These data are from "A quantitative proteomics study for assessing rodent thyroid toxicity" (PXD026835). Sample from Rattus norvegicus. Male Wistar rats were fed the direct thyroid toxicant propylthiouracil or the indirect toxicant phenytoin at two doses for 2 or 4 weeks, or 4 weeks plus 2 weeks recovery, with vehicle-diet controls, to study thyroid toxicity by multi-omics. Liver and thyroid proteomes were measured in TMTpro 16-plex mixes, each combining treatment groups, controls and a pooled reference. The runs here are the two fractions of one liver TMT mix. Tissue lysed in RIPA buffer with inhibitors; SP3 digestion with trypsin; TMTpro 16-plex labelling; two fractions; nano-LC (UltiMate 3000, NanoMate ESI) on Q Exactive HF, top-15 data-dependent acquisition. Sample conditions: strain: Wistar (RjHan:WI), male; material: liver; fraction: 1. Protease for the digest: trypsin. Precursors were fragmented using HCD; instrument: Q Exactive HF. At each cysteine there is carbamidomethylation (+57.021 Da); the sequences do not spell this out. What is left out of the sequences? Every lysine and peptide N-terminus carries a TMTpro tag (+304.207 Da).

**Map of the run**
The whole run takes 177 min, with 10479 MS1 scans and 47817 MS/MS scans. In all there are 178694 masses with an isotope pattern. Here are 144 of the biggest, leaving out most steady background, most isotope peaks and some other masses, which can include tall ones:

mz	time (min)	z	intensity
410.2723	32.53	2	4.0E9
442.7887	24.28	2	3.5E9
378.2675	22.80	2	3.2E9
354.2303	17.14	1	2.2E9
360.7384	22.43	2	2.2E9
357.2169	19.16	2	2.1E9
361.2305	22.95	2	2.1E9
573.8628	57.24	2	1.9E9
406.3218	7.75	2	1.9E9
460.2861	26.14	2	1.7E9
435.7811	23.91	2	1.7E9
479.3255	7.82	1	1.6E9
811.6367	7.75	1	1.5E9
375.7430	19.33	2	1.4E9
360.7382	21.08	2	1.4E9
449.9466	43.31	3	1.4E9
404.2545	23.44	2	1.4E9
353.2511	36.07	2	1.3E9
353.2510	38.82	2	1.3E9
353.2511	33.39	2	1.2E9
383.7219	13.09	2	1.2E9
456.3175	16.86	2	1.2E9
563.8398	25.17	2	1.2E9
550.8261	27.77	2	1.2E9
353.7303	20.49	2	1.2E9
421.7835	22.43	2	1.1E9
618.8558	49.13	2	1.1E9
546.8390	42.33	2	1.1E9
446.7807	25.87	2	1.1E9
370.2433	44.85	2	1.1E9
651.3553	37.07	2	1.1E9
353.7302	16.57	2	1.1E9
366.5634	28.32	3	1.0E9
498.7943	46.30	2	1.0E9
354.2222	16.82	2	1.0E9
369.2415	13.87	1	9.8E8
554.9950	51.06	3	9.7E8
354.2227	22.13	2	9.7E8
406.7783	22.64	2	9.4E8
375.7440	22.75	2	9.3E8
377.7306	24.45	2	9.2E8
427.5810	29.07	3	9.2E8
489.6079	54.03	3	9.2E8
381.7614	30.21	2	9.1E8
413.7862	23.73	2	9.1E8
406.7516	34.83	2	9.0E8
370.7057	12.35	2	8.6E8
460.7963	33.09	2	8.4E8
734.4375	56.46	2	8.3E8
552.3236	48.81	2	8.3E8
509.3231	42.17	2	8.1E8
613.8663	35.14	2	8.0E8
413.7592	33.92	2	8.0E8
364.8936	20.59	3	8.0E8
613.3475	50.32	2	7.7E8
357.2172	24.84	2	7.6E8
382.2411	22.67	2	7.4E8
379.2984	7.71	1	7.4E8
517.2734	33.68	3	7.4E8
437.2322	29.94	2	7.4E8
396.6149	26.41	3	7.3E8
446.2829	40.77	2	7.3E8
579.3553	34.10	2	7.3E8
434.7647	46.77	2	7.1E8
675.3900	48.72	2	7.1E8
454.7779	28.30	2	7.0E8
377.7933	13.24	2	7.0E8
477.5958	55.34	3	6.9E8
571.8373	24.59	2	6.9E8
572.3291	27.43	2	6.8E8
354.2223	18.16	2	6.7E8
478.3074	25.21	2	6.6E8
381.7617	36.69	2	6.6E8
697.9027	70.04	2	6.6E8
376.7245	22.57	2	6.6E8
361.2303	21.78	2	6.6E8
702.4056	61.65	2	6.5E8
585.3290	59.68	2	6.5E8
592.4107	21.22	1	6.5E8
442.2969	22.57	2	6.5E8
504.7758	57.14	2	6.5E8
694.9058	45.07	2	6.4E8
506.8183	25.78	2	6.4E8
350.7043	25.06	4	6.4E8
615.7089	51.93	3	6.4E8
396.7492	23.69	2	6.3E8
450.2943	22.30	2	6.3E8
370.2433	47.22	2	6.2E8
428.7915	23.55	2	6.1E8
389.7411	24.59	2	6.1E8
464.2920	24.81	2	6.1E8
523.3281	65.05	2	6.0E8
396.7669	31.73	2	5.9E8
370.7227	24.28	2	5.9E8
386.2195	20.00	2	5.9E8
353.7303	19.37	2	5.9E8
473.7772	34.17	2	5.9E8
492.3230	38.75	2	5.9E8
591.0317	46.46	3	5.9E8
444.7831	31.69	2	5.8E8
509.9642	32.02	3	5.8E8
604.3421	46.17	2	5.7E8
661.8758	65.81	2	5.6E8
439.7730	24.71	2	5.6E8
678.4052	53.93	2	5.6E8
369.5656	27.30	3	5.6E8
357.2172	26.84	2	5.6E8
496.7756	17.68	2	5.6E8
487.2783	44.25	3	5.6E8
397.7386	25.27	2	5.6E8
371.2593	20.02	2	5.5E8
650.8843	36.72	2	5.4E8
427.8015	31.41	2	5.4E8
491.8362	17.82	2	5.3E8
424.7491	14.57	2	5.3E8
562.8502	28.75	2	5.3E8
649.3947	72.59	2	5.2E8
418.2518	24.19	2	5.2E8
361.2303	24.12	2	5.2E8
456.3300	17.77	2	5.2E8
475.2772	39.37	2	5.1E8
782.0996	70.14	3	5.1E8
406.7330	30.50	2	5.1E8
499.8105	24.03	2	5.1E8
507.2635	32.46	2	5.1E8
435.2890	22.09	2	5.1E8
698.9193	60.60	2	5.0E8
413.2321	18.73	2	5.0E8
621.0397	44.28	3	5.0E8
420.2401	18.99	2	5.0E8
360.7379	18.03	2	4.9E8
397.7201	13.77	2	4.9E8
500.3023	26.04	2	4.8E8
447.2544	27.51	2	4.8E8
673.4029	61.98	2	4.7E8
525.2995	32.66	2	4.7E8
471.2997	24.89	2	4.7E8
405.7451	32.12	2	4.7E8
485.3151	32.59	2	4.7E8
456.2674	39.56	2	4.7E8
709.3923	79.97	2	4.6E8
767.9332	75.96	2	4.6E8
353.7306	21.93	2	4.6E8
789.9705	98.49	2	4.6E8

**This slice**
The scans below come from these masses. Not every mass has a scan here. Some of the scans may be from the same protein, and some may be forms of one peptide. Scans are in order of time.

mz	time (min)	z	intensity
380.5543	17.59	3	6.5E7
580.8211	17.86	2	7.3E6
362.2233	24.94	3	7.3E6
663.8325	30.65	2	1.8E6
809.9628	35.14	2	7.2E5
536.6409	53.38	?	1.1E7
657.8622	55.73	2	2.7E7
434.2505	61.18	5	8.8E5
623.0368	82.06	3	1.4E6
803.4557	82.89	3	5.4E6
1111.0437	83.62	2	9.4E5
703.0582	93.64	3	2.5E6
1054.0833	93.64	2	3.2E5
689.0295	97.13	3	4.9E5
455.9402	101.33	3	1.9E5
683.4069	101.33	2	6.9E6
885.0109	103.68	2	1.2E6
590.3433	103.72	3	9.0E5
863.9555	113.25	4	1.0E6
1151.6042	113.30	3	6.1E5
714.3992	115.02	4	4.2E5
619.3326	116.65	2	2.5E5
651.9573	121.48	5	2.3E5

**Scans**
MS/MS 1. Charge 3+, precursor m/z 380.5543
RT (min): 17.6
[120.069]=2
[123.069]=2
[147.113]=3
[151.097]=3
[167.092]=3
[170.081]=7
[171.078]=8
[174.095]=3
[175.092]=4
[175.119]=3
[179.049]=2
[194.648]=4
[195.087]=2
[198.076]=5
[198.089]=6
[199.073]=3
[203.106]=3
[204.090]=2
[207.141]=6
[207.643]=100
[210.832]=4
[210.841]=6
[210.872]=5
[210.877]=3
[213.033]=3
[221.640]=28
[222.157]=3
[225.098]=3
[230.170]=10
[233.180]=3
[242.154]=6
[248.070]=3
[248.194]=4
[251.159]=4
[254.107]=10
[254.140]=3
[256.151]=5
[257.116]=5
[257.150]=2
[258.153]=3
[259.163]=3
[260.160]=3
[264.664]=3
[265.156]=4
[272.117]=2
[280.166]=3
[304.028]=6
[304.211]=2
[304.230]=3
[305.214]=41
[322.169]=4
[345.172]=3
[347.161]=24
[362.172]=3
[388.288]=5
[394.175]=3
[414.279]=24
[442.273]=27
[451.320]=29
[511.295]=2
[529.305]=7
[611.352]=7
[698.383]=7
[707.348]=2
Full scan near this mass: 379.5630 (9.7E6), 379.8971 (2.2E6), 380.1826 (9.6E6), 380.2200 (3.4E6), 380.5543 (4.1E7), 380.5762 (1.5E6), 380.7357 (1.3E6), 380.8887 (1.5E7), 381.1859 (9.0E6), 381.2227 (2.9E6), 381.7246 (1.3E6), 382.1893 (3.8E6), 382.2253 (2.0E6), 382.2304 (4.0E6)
ID: unassigned

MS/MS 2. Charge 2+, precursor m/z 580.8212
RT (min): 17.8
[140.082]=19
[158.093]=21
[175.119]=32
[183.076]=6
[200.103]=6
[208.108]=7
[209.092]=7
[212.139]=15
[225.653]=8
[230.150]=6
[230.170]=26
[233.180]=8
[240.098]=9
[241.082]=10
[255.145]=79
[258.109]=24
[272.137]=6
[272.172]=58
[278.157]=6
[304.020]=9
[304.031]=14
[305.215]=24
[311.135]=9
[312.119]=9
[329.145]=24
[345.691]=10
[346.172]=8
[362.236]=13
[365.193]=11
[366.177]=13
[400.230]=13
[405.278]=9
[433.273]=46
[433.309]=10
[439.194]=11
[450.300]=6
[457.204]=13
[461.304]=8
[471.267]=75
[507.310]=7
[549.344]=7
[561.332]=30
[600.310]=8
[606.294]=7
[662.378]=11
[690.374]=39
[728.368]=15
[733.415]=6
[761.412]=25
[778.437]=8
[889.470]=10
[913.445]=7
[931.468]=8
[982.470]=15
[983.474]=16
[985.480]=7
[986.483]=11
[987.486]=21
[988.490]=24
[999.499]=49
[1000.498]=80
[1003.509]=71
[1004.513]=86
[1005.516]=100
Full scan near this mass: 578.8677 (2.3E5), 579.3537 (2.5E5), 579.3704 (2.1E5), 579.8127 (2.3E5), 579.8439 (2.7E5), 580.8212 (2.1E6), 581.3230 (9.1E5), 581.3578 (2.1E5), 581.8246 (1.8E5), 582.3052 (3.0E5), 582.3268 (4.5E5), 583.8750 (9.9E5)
ID: QQEAQPR
Match probability: 99%
Peak assignments: 158.093 = y1-NH3, 175.119 = y1, 255.145 = y2-NH3, 272.172 = y2, 305.215 = cleaved tag, 311.135 = int. QEA-H2O, 329.145 = int. QEA, 400.230 = y3, 405.278 = a1, 433.273 = b1, 457.204 = int. QEAQ, 471.267 = y4, 561.332 = b2, 600.310 = y5, 662.378 = a3, 690.374 = b3, 728.368 = y6, 733.415 = a4, 761.412 = b4, 889.470 = b5

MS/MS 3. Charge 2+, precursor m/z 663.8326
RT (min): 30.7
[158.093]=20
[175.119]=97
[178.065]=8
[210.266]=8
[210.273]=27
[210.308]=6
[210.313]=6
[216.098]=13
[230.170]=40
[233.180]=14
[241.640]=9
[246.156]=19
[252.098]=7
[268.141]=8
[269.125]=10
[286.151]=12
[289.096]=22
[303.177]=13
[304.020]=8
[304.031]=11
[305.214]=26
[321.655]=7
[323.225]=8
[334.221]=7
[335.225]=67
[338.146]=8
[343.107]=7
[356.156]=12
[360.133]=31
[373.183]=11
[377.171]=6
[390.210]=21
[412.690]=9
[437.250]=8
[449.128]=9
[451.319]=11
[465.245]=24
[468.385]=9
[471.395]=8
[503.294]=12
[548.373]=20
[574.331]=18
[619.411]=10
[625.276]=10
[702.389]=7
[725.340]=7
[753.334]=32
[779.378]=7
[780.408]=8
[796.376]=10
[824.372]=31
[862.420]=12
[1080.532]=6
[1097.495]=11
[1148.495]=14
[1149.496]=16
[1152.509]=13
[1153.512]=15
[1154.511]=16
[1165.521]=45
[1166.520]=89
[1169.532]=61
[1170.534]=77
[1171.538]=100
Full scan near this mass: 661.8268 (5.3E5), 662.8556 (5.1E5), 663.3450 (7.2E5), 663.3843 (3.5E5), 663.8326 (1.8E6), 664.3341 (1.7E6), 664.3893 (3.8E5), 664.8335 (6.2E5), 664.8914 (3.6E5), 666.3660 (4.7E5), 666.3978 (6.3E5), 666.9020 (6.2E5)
ID: CCQALSQR
Match probability: 99%
Peak assignments: 158.093 = y1-NH3, 175.119 = y1, 286.151 = y2-NH3, 303.177 = y2, 305.214 = cleaved tag, 360.133 = int. CQA, 373.183 = y3-NH3, 390.210 = y3, 437.250 = a1, 465.245 = b1, 503.294 = y4, 574.331 = y5, 625.276 = b2, 702.389 = y6, 725.340 = a3, 753.334 = b3, 796.376 = a4, 824.372 = b4, 862.420 = y7

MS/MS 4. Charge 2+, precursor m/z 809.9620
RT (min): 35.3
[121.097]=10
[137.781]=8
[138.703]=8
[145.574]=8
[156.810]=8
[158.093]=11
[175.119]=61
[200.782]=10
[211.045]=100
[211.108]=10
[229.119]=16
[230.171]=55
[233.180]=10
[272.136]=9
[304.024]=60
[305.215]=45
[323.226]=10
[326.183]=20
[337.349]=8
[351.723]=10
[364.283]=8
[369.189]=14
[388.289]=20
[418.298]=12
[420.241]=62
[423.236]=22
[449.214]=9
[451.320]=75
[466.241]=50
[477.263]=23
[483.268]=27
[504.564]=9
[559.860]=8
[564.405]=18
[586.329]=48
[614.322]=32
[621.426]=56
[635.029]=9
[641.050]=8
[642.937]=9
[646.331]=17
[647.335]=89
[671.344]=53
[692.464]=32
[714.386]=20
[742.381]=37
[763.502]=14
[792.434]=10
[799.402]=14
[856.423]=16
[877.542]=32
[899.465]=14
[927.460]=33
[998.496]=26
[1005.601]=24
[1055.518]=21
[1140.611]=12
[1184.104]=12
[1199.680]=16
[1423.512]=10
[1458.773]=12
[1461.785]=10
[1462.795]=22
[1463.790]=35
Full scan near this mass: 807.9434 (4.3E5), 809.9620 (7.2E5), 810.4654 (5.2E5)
ID: N[Deamidated]GHGAGGAAGLK
Match probability: 99%
Peak assignments: 305.215 = cleaved tag, 420.241 = b1, 451.320 = y1, 477.263 = b2, 564.405 = y2, 586.329 = a3, 614.322 = b3, 621.426 = y3, 671.344 = b4, 692.464 = y4, 714.386 = a5, 742.381 = b5, 763.502 = y5, 799.402 = b6, 856.423 = b7, 877.542 = y7, 899.465 = a8, 927.460 = b8, 998.496 = b9, 1005.601 = y9, 1055.518 = b10, 1199.680 = y11

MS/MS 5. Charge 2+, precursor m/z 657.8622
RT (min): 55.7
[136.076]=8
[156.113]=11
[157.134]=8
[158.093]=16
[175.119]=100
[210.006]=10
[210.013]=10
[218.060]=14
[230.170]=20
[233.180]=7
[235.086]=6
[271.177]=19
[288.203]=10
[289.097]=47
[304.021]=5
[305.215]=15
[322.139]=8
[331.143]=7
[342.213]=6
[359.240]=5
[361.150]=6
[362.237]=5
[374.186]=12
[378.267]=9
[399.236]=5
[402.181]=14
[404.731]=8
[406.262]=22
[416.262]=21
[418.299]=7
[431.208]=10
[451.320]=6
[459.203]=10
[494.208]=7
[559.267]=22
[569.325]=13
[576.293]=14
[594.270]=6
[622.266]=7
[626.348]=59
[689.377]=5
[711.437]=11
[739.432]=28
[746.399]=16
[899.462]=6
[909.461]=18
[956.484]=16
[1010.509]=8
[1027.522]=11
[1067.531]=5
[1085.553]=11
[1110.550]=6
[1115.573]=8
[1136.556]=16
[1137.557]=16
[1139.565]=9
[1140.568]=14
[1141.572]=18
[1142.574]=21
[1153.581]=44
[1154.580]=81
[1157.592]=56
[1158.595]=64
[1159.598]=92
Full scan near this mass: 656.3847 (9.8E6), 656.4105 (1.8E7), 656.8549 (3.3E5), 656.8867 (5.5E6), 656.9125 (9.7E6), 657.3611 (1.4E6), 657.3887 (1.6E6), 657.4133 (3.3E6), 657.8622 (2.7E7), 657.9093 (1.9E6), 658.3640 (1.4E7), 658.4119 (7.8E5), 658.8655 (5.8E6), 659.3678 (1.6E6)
ID: TYGICGAIR
Match probability: 99%
Peak assignments: 136.076 = Imm-Y, 158.093 = y1-NH3, 175.119 = y1, 271.177 = y2-NH3, 288.203 = y2, 289.097 = int. CGA, 305.215 = cleaved tag, 331.143 = int. GIC, 342.213 = y3-NH3, 359.240 = y3, 378.267 = a1, 399.236 = y4-NH3, 402.181 = int. ICGA, 406.262 = b1, 416.262 = y4, 494.208 = int. YGIC, 559.267 = y5-NH3, 569.325 = b2, 576.293 = y5, 626.348 = b3, 689.377 = y6, 711.437 = a4, 739.432 = b4, 746.399 = y7, 899.462 = b5, 909.461 = y8, 956.484 = b6, 1027.522 = b7

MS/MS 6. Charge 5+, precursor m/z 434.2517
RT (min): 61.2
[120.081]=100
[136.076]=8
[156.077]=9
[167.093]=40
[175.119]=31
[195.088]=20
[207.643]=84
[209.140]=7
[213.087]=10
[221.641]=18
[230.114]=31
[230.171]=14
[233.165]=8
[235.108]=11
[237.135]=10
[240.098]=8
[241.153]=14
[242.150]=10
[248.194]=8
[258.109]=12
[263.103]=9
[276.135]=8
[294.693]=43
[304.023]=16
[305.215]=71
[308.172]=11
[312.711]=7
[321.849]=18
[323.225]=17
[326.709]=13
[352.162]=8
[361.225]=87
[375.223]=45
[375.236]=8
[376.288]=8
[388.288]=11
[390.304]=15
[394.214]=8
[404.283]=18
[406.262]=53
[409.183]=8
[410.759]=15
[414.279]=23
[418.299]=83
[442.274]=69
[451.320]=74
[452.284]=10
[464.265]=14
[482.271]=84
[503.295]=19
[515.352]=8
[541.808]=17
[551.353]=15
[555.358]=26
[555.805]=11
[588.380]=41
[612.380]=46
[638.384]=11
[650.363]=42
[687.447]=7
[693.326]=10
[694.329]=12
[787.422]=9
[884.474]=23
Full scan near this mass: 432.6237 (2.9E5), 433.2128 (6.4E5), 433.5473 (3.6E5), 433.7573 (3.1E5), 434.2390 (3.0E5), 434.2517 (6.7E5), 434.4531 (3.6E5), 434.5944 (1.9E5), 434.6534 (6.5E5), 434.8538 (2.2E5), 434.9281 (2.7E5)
ID: HIGHVDFLQEVHK
Match probability: 99%
Peak assignments: 120.081 = Imm-F, 221.641 = b1 2+, 294.693 = y2 2+, 305.215 = cleaved tag, 308.172 = int. IGH, 321.849 = b6 3+, 352.162 = int. HVD, 375.223 = b4 2+, 409.183 = int. GHVD, 414.279 = a1, 442.274 = b1, 451.320 = y1, 464.265 = y5-NH3 2+, 482.271 = b6 2+, 555.358 = b2, 555.805 = b7 2+, 588.380 = y2, 612.380 = b3, 687.447 = y3

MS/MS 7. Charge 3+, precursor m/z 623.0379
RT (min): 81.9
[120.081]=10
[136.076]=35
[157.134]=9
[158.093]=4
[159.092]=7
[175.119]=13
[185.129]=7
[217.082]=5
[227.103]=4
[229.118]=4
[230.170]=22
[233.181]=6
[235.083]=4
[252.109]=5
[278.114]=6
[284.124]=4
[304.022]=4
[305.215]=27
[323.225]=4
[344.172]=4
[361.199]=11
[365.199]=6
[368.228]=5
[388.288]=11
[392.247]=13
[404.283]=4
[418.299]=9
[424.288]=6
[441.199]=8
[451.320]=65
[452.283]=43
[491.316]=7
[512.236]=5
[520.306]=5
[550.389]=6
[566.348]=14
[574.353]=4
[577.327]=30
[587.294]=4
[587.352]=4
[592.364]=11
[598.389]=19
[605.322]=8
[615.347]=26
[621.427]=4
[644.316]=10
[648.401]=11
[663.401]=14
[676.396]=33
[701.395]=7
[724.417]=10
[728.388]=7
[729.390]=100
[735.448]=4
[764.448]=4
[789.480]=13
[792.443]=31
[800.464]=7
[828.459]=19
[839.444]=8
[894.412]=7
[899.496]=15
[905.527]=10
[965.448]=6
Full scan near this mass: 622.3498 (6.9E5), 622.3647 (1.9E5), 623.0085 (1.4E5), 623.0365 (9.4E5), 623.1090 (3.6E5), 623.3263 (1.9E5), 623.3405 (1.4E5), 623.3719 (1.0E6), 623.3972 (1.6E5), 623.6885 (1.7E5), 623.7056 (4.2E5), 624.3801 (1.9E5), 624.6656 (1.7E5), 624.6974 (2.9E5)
ID: SVTAELLNHFK
Match probability: 99%
Peak assignments: 120.081 = Imm-F, 305.215 = cleaved tag, 368.228 = y3 2+, 392.247 = b1, 451.320 = y1, 491.316 = b2, 574.353 = b3-H2O, 592.364 = b3, 598.389 = y2, 663.401 = b4, 735.448 = y3, 764.448 = a5, 792.443 = b5, 905.527 = b6

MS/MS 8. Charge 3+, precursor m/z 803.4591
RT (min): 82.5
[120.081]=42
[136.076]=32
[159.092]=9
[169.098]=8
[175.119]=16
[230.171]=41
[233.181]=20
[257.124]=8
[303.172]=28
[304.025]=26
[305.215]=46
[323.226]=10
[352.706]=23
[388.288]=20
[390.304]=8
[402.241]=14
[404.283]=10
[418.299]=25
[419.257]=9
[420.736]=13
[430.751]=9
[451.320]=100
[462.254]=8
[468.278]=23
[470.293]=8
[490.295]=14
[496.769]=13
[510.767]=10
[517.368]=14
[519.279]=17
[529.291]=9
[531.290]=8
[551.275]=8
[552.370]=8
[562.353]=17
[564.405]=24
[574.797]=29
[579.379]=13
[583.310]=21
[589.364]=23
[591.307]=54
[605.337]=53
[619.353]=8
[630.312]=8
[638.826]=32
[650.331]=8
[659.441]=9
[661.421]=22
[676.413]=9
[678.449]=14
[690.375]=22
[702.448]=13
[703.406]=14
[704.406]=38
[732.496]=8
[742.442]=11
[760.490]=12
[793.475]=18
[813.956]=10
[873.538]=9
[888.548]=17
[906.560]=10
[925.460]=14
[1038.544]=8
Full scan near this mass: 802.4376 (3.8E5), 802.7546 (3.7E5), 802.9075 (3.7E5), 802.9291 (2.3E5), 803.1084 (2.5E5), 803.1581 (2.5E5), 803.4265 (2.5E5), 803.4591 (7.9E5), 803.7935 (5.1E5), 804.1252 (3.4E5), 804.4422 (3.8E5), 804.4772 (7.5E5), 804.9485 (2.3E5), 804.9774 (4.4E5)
ID: YHVVGCQQLLLDNLK
Match probability: 99%
Peak assignments: 136.076 = Imm-Y, 257.124 = int. QQ, 303.172 = b2 2+, 305.215 = cleaved tag, 352.706 = b3 2+, 402.241 = b4 2+, 430.751 = b5 2+, 451.320 = y1, 468.278 = b1, 510.767 = b6 2+, 564.405 = y2, 574.797 = b7 2+, 605.337 = b2, 630.312 = b8-NH3 2+, 638.826 = b8 2+, 661.421 = y3-NH3, 676.413 = a3, 678.449 = y3, 704.406 = b3, 793.475 = y4, 888.548 = y5-H2O, 906.560 = y5

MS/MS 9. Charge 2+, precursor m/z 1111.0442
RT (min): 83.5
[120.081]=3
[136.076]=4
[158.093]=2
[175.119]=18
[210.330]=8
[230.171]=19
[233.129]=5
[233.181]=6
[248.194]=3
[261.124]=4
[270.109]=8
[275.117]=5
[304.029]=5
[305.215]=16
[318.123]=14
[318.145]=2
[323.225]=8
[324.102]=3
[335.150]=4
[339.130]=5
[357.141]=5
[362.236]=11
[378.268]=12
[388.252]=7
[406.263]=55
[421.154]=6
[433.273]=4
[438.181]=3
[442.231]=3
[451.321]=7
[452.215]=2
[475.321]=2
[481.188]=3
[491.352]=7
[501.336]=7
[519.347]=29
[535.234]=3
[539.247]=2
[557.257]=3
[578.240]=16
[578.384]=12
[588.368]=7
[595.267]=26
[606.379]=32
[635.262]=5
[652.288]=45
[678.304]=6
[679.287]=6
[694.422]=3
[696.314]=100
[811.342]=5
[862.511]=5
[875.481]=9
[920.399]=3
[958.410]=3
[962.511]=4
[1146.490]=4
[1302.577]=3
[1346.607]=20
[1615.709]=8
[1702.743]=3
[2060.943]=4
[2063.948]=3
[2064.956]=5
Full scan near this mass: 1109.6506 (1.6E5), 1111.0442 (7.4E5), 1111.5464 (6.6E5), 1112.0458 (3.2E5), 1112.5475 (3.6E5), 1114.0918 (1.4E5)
ID: TLSPGDSLSTFDTPYCR
Match probability: 75%
Also possible: another sequence or form, 25%
Peak assignments: 120.081 = Imm-F, 136.076 = Imm-Y, 158.093 = y1-NH3, 175.119 = y1, 233.129 = int. PY-CO, 261.124 = int. PY, 270.109 = int. PGD, 305.215 = cleaved tag, 318.123 = y2-NH3, 324.102 = int. YC, 335.150 = y2, 357.141 = int. SPGD, 378.268 = a1, 406.263 = b1, 421.154 = int. PYC, 481.188 = y3-NH3, 491.352 = a2, 501.336 = b2-H2O, 519.347 = b2, 557.257 = int. PGDSLS, 578.240 = y4-NH3, 578.384 = a3, 588.368 = b3-H2O, 595.267 = y4, 606.379 = b3, 678.304 = y5-H2O, 679.287 = y5-NH3, 696.314 = y5, 811.342 = y6, 875.481 = b6, 958.410 = y7, 962.511 = b7, 1146.490 = y9, 1346.607 = y11, 1615.709 = y14, 1702.743 = y15

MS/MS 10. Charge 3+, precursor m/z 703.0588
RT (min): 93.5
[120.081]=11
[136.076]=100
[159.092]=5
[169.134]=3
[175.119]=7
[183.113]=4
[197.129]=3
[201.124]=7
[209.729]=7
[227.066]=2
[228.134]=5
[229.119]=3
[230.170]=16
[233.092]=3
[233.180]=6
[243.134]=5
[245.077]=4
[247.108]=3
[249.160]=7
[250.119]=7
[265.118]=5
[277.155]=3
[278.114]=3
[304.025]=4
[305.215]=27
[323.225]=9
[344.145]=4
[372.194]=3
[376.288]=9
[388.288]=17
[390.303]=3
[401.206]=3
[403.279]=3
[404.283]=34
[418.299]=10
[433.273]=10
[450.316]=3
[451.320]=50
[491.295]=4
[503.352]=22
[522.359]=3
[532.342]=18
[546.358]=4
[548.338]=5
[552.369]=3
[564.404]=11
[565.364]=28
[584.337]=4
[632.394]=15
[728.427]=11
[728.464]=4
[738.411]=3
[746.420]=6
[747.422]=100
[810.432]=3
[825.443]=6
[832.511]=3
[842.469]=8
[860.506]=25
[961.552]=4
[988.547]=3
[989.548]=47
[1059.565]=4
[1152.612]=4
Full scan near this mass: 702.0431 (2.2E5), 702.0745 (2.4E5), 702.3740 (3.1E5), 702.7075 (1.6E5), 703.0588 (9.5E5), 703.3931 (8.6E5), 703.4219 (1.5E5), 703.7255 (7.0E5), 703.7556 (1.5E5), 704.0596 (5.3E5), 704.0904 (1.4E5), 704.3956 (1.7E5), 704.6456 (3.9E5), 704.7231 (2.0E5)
ID: VVEDIEYLNYNK
Match probability: 99%
Peak assignments: 136.076 = Imm-Y, 201.124 = int. VE-CO, 227.066 = int. ED-H2O, 228.134 = int. LN, 229.119 = int. VE, 243.134 = int. IE, 245.077 = int. ED, 249.160 = int. YL-CO, 250.119 = int. NY-CO, 277.155 = int. YL, 278.114 = int. NY, 305.215 = cleaved tag, 344.145 = int. VED, 376.288 = a1, 404.283 = b1, 451.320 = y1, 503.352 = b2, 548.338 = y2-NH3, 565.364 = y2, 632.394 = b3, 728.427 = y3, 747.422 = b4, 825.443 = y4-NH3, 832.511 = a5, 842.469 = y4, 860.506 = b5, 961.552 = a6, 989.548 = b6, 1152.612 = b7

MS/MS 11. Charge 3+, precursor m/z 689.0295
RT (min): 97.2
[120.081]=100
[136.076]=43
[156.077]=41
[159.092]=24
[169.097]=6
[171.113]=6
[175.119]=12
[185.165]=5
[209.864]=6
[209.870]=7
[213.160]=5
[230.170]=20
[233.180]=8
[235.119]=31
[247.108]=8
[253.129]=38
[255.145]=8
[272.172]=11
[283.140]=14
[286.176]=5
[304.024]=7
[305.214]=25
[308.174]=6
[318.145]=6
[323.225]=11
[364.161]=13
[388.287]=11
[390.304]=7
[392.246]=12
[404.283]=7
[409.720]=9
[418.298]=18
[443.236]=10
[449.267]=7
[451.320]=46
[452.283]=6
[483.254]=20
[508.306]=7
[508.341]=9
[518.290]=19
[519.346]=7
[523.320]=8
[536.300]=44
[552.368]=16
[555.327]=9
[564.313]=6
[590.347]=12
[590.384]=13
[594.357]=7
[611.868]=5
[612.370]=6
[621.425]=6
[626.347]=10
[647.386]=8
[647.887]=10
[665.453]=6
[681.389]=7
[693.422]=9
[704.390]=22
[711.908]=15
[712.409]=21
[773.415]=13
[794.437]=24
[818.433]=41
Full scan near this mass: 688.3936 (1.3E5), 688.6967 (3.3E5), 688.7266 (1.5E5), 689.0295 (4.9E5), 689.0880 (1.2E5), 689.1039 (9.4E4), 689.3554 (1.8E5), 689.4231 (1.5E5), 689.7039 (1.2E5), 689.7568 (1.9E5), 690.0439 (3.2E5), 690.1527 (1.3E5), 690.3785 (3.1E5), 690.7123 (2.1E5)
ID: IGDFGLATALENDGNPR picked at isotope +1
Match probability: 60%
Also possible: another sequence or form, 40%
Peak assignments: 120.081 = Imm-F, 175.119 = y1, 255.145 = y2-NH3, 272.172 = y2, 286.176 = int. LAT, 305.214 = cleaved tag, 390.304 = a1, 418.298 = b1, 443.236 = y4, 590.347 = b3, 794.437 = b5

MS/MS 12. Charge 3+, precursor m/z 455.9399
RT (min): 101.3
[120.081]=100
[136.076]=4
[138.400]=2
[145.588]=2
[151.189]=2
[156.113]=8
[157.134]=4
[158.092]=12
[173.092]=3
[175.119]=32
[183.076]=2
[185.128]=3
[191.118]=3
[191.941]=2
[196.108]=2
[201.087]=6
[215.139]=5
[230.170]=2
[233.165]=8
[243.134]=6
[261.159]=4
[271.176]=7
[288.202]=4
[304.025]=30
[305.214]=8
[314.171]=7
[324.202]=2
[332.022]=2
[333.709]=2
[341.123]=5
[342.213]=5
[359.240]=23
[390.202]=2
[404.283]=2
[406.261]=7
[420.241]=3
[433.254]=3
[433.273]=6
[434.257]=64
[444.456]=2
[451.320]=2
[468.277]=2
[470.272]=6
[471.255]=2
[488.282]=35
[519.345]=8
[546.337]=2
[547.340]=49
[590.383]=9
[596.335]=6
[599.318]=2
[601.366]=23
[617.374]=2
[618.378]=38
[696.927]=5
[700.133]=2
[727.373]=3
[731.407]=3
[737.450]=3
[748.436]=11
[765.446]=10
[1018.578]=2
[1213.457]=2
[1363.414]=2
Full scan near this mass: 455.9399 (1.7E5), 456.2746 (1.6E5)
ID: ELAFLEALR
Match probability: 99%
Peak assignments: 120.081 = Imm-F, 157.134 = int. LA-CO, 158.092 = y1-NH3, 173.092 = int. EA-CO, 175.119 = y1, 183.076 = int. EA-H2O, 185.128 = int. LA, 201.087 = int. EA, 215.139 = int. LE-CO, 233.165 = int. FL-CO, 243.134 = int. LE, 261.159 = int. FL, 271.176 = y2-NH3, 288.202 = y2, 305.214 = cleaved tag, 314.171 = int. LEA, 342.213 = y3-NH3, 359.240 = y3, 390.202 = int. FLE, 406.261 = a1, 434.257 = b1, 470.272 = y4-H2O, 471.255 = y4-NH3, 488.282 = y4, 519.345 = a2, 547.340 = b2, 590.383 = a3, 601.366 = y5, 618.378 = b3, 731.407 = y6-NH3, 737.450 = a4, 748.436 = y6, 765.446 = b4

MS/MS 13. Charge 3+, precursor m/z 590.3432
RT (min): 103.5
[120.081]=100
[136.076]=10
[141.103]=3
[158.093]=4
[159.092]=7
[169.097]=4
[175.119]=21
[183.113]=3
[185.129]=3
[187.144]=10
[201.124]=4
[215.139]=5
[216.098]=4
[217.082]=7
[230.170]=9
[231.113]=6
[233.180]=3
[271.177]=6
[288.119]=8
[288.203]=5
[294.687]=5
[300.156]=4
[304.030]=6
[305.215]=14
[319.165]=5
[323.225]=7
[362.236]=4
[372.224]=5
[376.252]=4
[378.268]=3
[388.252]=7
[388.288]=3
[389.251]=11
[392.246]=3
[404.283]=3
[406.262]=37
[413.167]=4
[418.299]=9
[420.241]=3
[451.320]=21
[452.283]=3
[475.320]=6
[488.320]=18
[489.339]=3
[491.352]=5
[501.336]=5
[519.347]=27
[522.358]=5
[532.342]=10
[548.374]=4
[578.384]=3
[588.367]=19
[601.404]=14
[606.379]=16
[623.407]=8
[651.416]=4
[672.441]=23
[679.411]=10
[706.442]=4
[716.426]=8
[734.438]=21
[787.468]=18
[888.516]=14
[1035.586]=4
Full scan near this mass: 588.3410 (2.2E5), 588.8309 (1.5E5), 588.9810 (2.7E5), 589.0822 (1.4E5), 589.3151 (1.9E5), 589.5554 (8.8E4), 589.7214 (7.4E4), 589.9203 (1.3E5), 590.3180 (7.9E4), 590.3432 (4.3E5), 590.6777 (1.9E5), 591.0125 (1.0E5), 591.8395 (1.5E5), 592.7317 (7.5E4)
ID: TLSQFTDALVTIR
Match probability: 99%
Peak assignments: 120.081 = Imm-F, 158.093 = y1-NH3, 175.119 = y1, 183.113 = int. LS-H2O, 185.129 = int. AL, 187.144 = int. TI-CO, 201.124 = int. LS, 215.139 = int. TI, 216.098 = int. SQ, 217.082 = int. TD, 271.177 = y2-NH3, 288.119 = int. TDA, 288.203 = y2, 300.156 = int. DAL, 305.215 = cleaved tag, 372.224 = y3-NH3, 378.268 = a1, 389.251 = y3, 406.262 = b1, 488.320 = y4, 491.352 = a2, 501.336 = b2-H2O, 519.347 = b2, 578.384 = a3, 588.367 = b3-H2O, 601.404 = y5, 606.379 = b3, 672.441 = y6, 706.442 = a4, 716.426 = b4-H2O, 734.438 = b4, 787.468 = y7, 888.516 = y8, 1035.586 = y9

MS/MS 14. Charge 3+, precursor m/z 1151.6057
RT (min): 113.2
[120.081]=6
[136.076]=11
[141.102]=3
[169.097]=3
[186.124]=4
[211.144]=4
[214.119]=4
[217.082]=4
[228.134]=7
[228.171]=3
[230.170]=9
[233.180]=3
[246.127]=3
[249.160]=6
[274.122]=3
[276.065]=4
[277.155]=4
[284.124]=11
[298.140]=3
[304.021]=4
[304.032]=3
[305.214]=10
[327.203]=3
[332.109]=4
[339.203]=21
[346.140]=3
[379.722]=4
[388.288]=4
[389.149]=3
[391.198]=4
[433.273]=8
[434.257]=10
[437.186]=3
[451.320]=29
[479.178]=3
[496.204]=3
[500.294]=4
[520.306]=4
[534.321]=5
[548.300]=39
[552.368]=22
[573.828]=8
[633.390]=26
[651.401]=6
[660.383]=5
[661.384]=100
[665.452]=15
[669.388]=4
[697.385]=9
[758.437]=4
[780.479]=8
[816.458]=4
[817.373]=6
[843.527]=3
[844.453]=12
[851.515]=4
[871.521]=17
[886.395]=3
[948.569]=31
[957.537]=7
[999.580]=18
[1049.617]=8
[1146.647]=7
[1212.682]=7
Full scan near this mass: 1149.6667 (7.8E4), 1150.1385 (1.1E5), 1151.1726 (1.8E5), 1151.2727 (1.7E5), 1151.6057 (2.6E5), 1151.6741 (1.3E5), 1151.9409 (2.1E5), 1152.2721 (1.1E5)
ID: ENIPLQFSEDCLYLNVYTPADLTK picked at isotope +1
Match probability: 90%
Peak assignments: 120.081 = Imm-F, 136.076 = Imm-Y, 141.102 = int. PA-CO, 169.097 = int. PA, 186.124 = int. NV-CO, 211.144 = int. IP, 214.119 = int. NV, 217.082 = int. SE, 228.134 = int. NI, 246.127 = int. CL-CO, 249.160 = int. LY-CO, 274.122 = int. CL, 276.065 = int. DC, 277.155 = int. LY, 284.124 = int. PAD, 305.214 = cleaved tag, 327.203 = int. LNV, 332.109 = int. SED, 339.203 = int. PLQ, 389.149 = int. DCL, 391.198 = int. YLN, 434.257 = b1, 437.186 = int. CLY, 451.320 = y1, 479.178 = int. FSED, 520.306 = a2, 548.300 = b2, 552.368 = y2, 633.390 = a3, 661.384 = b3, 665.452 = y3, 758.437 = b4, 780.479 = y4, 843.527 = a5, 851.515 = y5, 871.521 = b5, 948.569 = y6, 999.580 = b6, 1049.617 = y7, 1146.647 = b7, 1212.682 = y8

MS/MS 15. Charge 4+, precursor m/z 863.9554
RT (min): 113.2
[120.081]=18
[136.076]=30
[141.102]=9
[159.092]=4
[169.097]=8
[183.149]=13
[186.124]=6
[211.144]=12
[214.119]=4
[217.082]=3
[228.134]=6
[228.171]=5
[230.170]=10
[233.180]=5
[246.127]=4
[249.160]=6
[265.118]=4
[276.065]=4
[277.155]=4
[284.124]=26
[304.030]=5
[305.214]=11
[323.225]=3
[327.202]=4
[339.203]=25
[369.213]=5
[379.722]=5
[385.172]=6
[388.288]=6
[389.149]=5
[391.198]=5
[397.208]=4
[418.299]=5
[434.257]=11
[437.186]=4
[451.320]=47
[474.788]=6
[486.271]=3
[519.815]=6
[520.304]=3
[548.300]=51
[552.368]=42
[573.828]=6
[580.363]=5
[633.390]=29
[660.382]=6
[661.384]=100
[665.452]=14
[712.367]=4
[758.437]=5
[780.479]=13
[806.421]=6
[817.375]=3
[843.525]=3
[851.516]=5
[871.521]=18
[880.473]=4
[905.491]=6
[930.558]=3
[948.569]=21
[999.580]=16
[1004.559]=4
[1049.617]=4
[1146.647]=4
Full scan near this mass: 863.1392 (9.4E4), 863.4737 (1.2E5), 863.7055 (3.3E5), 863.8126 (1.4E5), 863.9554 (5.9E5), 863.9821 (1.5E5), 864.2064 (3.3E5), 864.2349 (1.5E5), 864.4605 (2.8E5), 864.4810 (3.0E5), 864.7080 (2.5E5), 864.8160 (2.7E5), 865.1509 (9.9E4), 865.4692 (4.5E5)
ID: ENIPLQFSEDCLYLNVYTPADLTK picked at isotope +1
Match probability: 90%
Peak assignments: 120.081 = Imm-F, 136.076 = Imm-Y, 141.102 = int. PA-CO, 169.097 = int. PA, 183.149 = int. IP-CO, 186.124 = int. NV-CO, 211.144 = int. IP, 214.119 = int. NV, 217.082 = int. SE, 228.134 = int. NI, 249.160 = int. LY-CO, 265.118 = int. YT, 276.065 = int. DC, 277.155 = int. LY, 284.124 = int. PAD, 305.214 = cleaved tag, 327.202 = int. LNV, 339.203 = int. PLQ, 385.172 = int. TPAD, 389.149 = int. DCL, 391.198 = int. YLN, 397.208 = int. PADL, 434.257 = b1, 437.186 = int. CLY, 451.320 = y1, 474.788 = y6 2+, 486.271 = int. PLQF, 520.304 = a2, 548.300 = b2, 552.368 = y2, 633.390 = a3, 661.384 = b3, 665.452 = y3, 758.437 = b4, 780.479 = y4, 843.525 = a5, 851.516 = y5, 871.521 = b5, 930.558 = y6-H2O, 948.569 = y6, 999.580 = b6, 1049.617 = y7, 1146.647 = b7

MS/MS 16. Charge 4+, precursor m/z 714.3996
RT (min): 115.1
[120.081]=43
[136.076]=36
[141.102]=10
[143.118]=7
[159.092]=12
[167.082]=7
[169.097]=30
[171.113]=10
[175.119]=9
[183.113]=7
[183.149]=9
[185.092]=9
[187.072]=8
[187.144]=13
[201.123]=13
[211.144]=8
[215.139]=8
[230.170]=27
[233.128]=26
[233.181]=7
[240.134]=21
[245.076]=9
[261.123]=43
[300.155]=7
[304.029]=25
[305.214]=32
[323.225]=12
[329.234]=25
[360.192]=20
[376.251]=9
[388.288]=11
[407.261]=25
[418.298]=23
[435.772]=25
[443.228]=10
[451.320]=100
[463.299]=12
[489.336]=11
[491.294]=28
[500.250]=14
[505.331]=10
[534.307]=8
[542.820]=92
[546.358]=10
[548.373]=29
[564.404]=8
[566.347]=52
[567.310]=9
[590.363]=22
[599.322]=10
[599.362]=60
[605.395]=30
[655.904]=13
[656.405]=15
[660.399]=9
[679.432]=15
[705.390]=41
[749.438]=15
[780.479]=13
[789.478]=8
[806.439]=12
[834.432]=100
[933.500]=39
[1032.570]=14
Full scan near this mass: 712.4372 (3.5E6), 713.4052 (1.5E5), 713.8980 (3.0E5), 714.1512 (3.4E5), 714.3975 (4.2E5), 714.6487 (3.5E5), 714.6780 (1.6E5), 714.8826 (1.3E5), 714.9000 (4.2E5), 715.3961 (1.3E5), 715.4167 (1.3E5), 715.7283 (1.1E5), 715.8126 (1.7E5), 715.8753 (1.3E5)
ID: WVDEVVPAAPYVTTLETLDK
Match probability: 99%
Peak assignments: 136.076 = Imm-Y, 159.092 = Imm-W, 240.134 = int. PAA, 305.214 = cleaved tag, 360.192 = int. PYV, 451.320 = y1, 463.299 = a1, 491.294 = b1, 500.250 = int. PAAPY, 566.347 = y2, 590.363 = b2, 599.322 = int. PAAPYV, 679.432 = y3, 705.390 = b3, 780.479 = y4, 806.439 = a4, 834.432 = b4, 933.500 = b5, 1032.570 = b6

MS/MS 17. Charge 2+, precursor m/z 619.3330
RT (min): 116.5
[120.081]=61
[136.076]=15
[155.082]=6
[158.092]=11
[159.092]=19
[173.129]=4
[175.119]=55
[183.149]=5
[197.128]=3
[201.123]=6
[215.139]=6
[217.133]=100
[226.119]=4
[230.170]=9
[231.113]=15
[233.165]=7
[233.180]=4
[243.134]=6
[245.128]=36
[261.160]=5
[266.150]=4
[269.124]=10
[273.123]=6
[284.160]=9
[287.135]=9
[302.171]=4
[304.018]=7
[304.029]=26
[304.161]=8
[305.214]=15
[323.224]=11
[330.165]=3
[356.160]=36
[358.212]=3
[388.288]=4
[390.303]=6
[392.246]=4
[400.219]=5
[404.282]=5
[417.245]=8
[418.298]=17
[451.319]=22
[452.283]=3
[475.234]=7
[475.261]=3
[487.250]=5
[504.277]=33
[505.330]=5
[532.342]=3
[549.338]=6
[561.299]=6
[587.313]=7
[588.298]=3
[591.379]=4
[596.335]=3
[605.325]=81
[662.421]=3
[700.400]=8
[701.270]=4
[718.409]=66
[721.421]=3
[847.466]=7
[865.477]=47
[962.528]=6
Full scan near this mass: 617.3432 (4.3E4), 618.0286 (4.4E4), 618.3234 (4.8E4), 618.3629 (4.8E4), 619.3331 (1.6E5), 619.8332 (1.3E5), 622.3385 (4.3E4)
ID: unassigned

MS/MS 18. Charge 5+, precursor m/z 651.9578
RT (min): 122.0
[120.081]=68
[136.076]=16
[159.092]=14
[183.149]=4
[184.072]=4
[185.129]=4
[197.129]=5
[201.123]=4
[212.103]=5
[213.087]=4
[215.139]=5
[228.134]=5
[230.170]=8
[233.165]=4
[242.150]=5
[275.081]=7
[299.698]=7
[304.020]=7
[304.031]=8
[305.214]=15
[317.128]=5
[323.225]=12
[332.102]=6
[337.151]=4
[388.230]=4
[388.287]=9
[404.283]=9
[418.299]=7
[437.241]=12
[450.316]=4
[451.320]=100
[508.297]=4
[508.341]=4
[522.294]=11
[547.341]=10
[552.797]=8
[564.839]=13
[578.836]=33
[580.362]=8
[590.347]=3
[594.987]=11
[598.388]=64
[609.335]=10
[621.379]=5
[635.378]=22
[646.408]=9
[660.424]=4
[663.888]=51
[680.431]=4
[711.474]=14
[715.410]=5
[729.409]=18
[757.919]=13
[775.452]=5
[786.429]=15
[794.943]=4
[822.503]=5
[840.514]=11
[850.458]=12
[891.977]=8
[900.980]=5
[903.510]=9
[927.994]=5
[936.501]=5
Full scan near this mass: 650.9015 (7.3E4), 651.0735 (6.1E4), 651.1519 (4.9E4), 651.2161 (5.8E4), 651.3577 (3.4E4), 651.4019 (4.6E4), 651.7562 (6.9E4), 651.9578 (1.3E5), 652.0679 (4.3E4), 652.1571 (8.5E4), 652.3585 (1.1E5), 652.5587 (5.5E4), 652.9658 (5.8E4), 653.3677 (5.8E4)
ID: no confident match

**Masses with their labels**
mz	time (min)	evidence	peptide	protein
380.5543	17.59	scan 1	not assigned	-
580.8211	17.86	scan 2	QQEAQPR	Pcyt2
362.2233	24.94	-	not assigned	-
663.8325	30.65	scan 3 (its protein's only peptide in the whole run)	CCQALSQR	Mtx2 (rests on one peptide)
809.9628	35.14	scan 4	N[Deamidated]GHGAGGAAGLK	Pcyt2
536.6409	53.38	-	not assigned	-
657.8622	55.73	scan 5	TYGICGAIR	Rps21
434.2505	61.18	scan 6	HIGHVDFLQEVHK	Pcyt2
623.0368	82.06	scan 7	SVTAELLNHFK	Pcyt2
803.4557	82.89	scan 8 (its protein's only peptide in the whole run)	YHVVGCQQLLLDNLK	Stab2 (rests on one peptide)
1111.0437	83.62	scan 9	TLSPGDSLSTFDTPYCR (uncertain)	-
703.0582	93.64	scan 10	VVEDIEYLNYNK	Ndufa10
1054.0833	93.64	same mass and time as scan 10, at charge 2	VVEDIEYLNYNK	Ndufa10
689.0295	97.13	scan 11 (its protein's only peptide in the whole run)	IGDFGLATALENDGNPR picked at isotope +1 (uncertain)	Eif2ak2, if the peptide is right (rests on one peptide)
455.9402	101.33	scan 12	ELAFLEALR	Pcyt2
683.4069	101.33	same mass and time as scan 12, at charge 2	ELAFLEALR	Pcyt2
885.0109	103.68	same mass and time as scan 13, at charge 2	TLSQFTDALVTIR	Pdk2
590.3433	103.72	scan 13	TLSQFTDALVTIR	Pdk2
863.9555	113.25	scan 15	ENIPLQFSEDCLYLNVYTPADLTK picked at isotope +1	-
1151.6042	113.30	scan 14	ENIPLQFSEDCLYLNVYTPADLTK picked at isotope +1	-
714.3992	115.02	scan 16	WVDEVVPAAPYVTTLETLDK	Pcyt2
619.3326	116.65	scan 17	not assigned	-
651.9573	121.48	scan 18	not assigned	-

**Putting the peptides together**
- Scans 2, 4, 6, 7, 12 and 16: 6 peptides of Ethanolamine-phosphate cytidylyltransferase (Pcyt2, O88637). These scans cover residues 4-15, 85-104, 244-256, 309-319 and 385-400 of its 404 residues.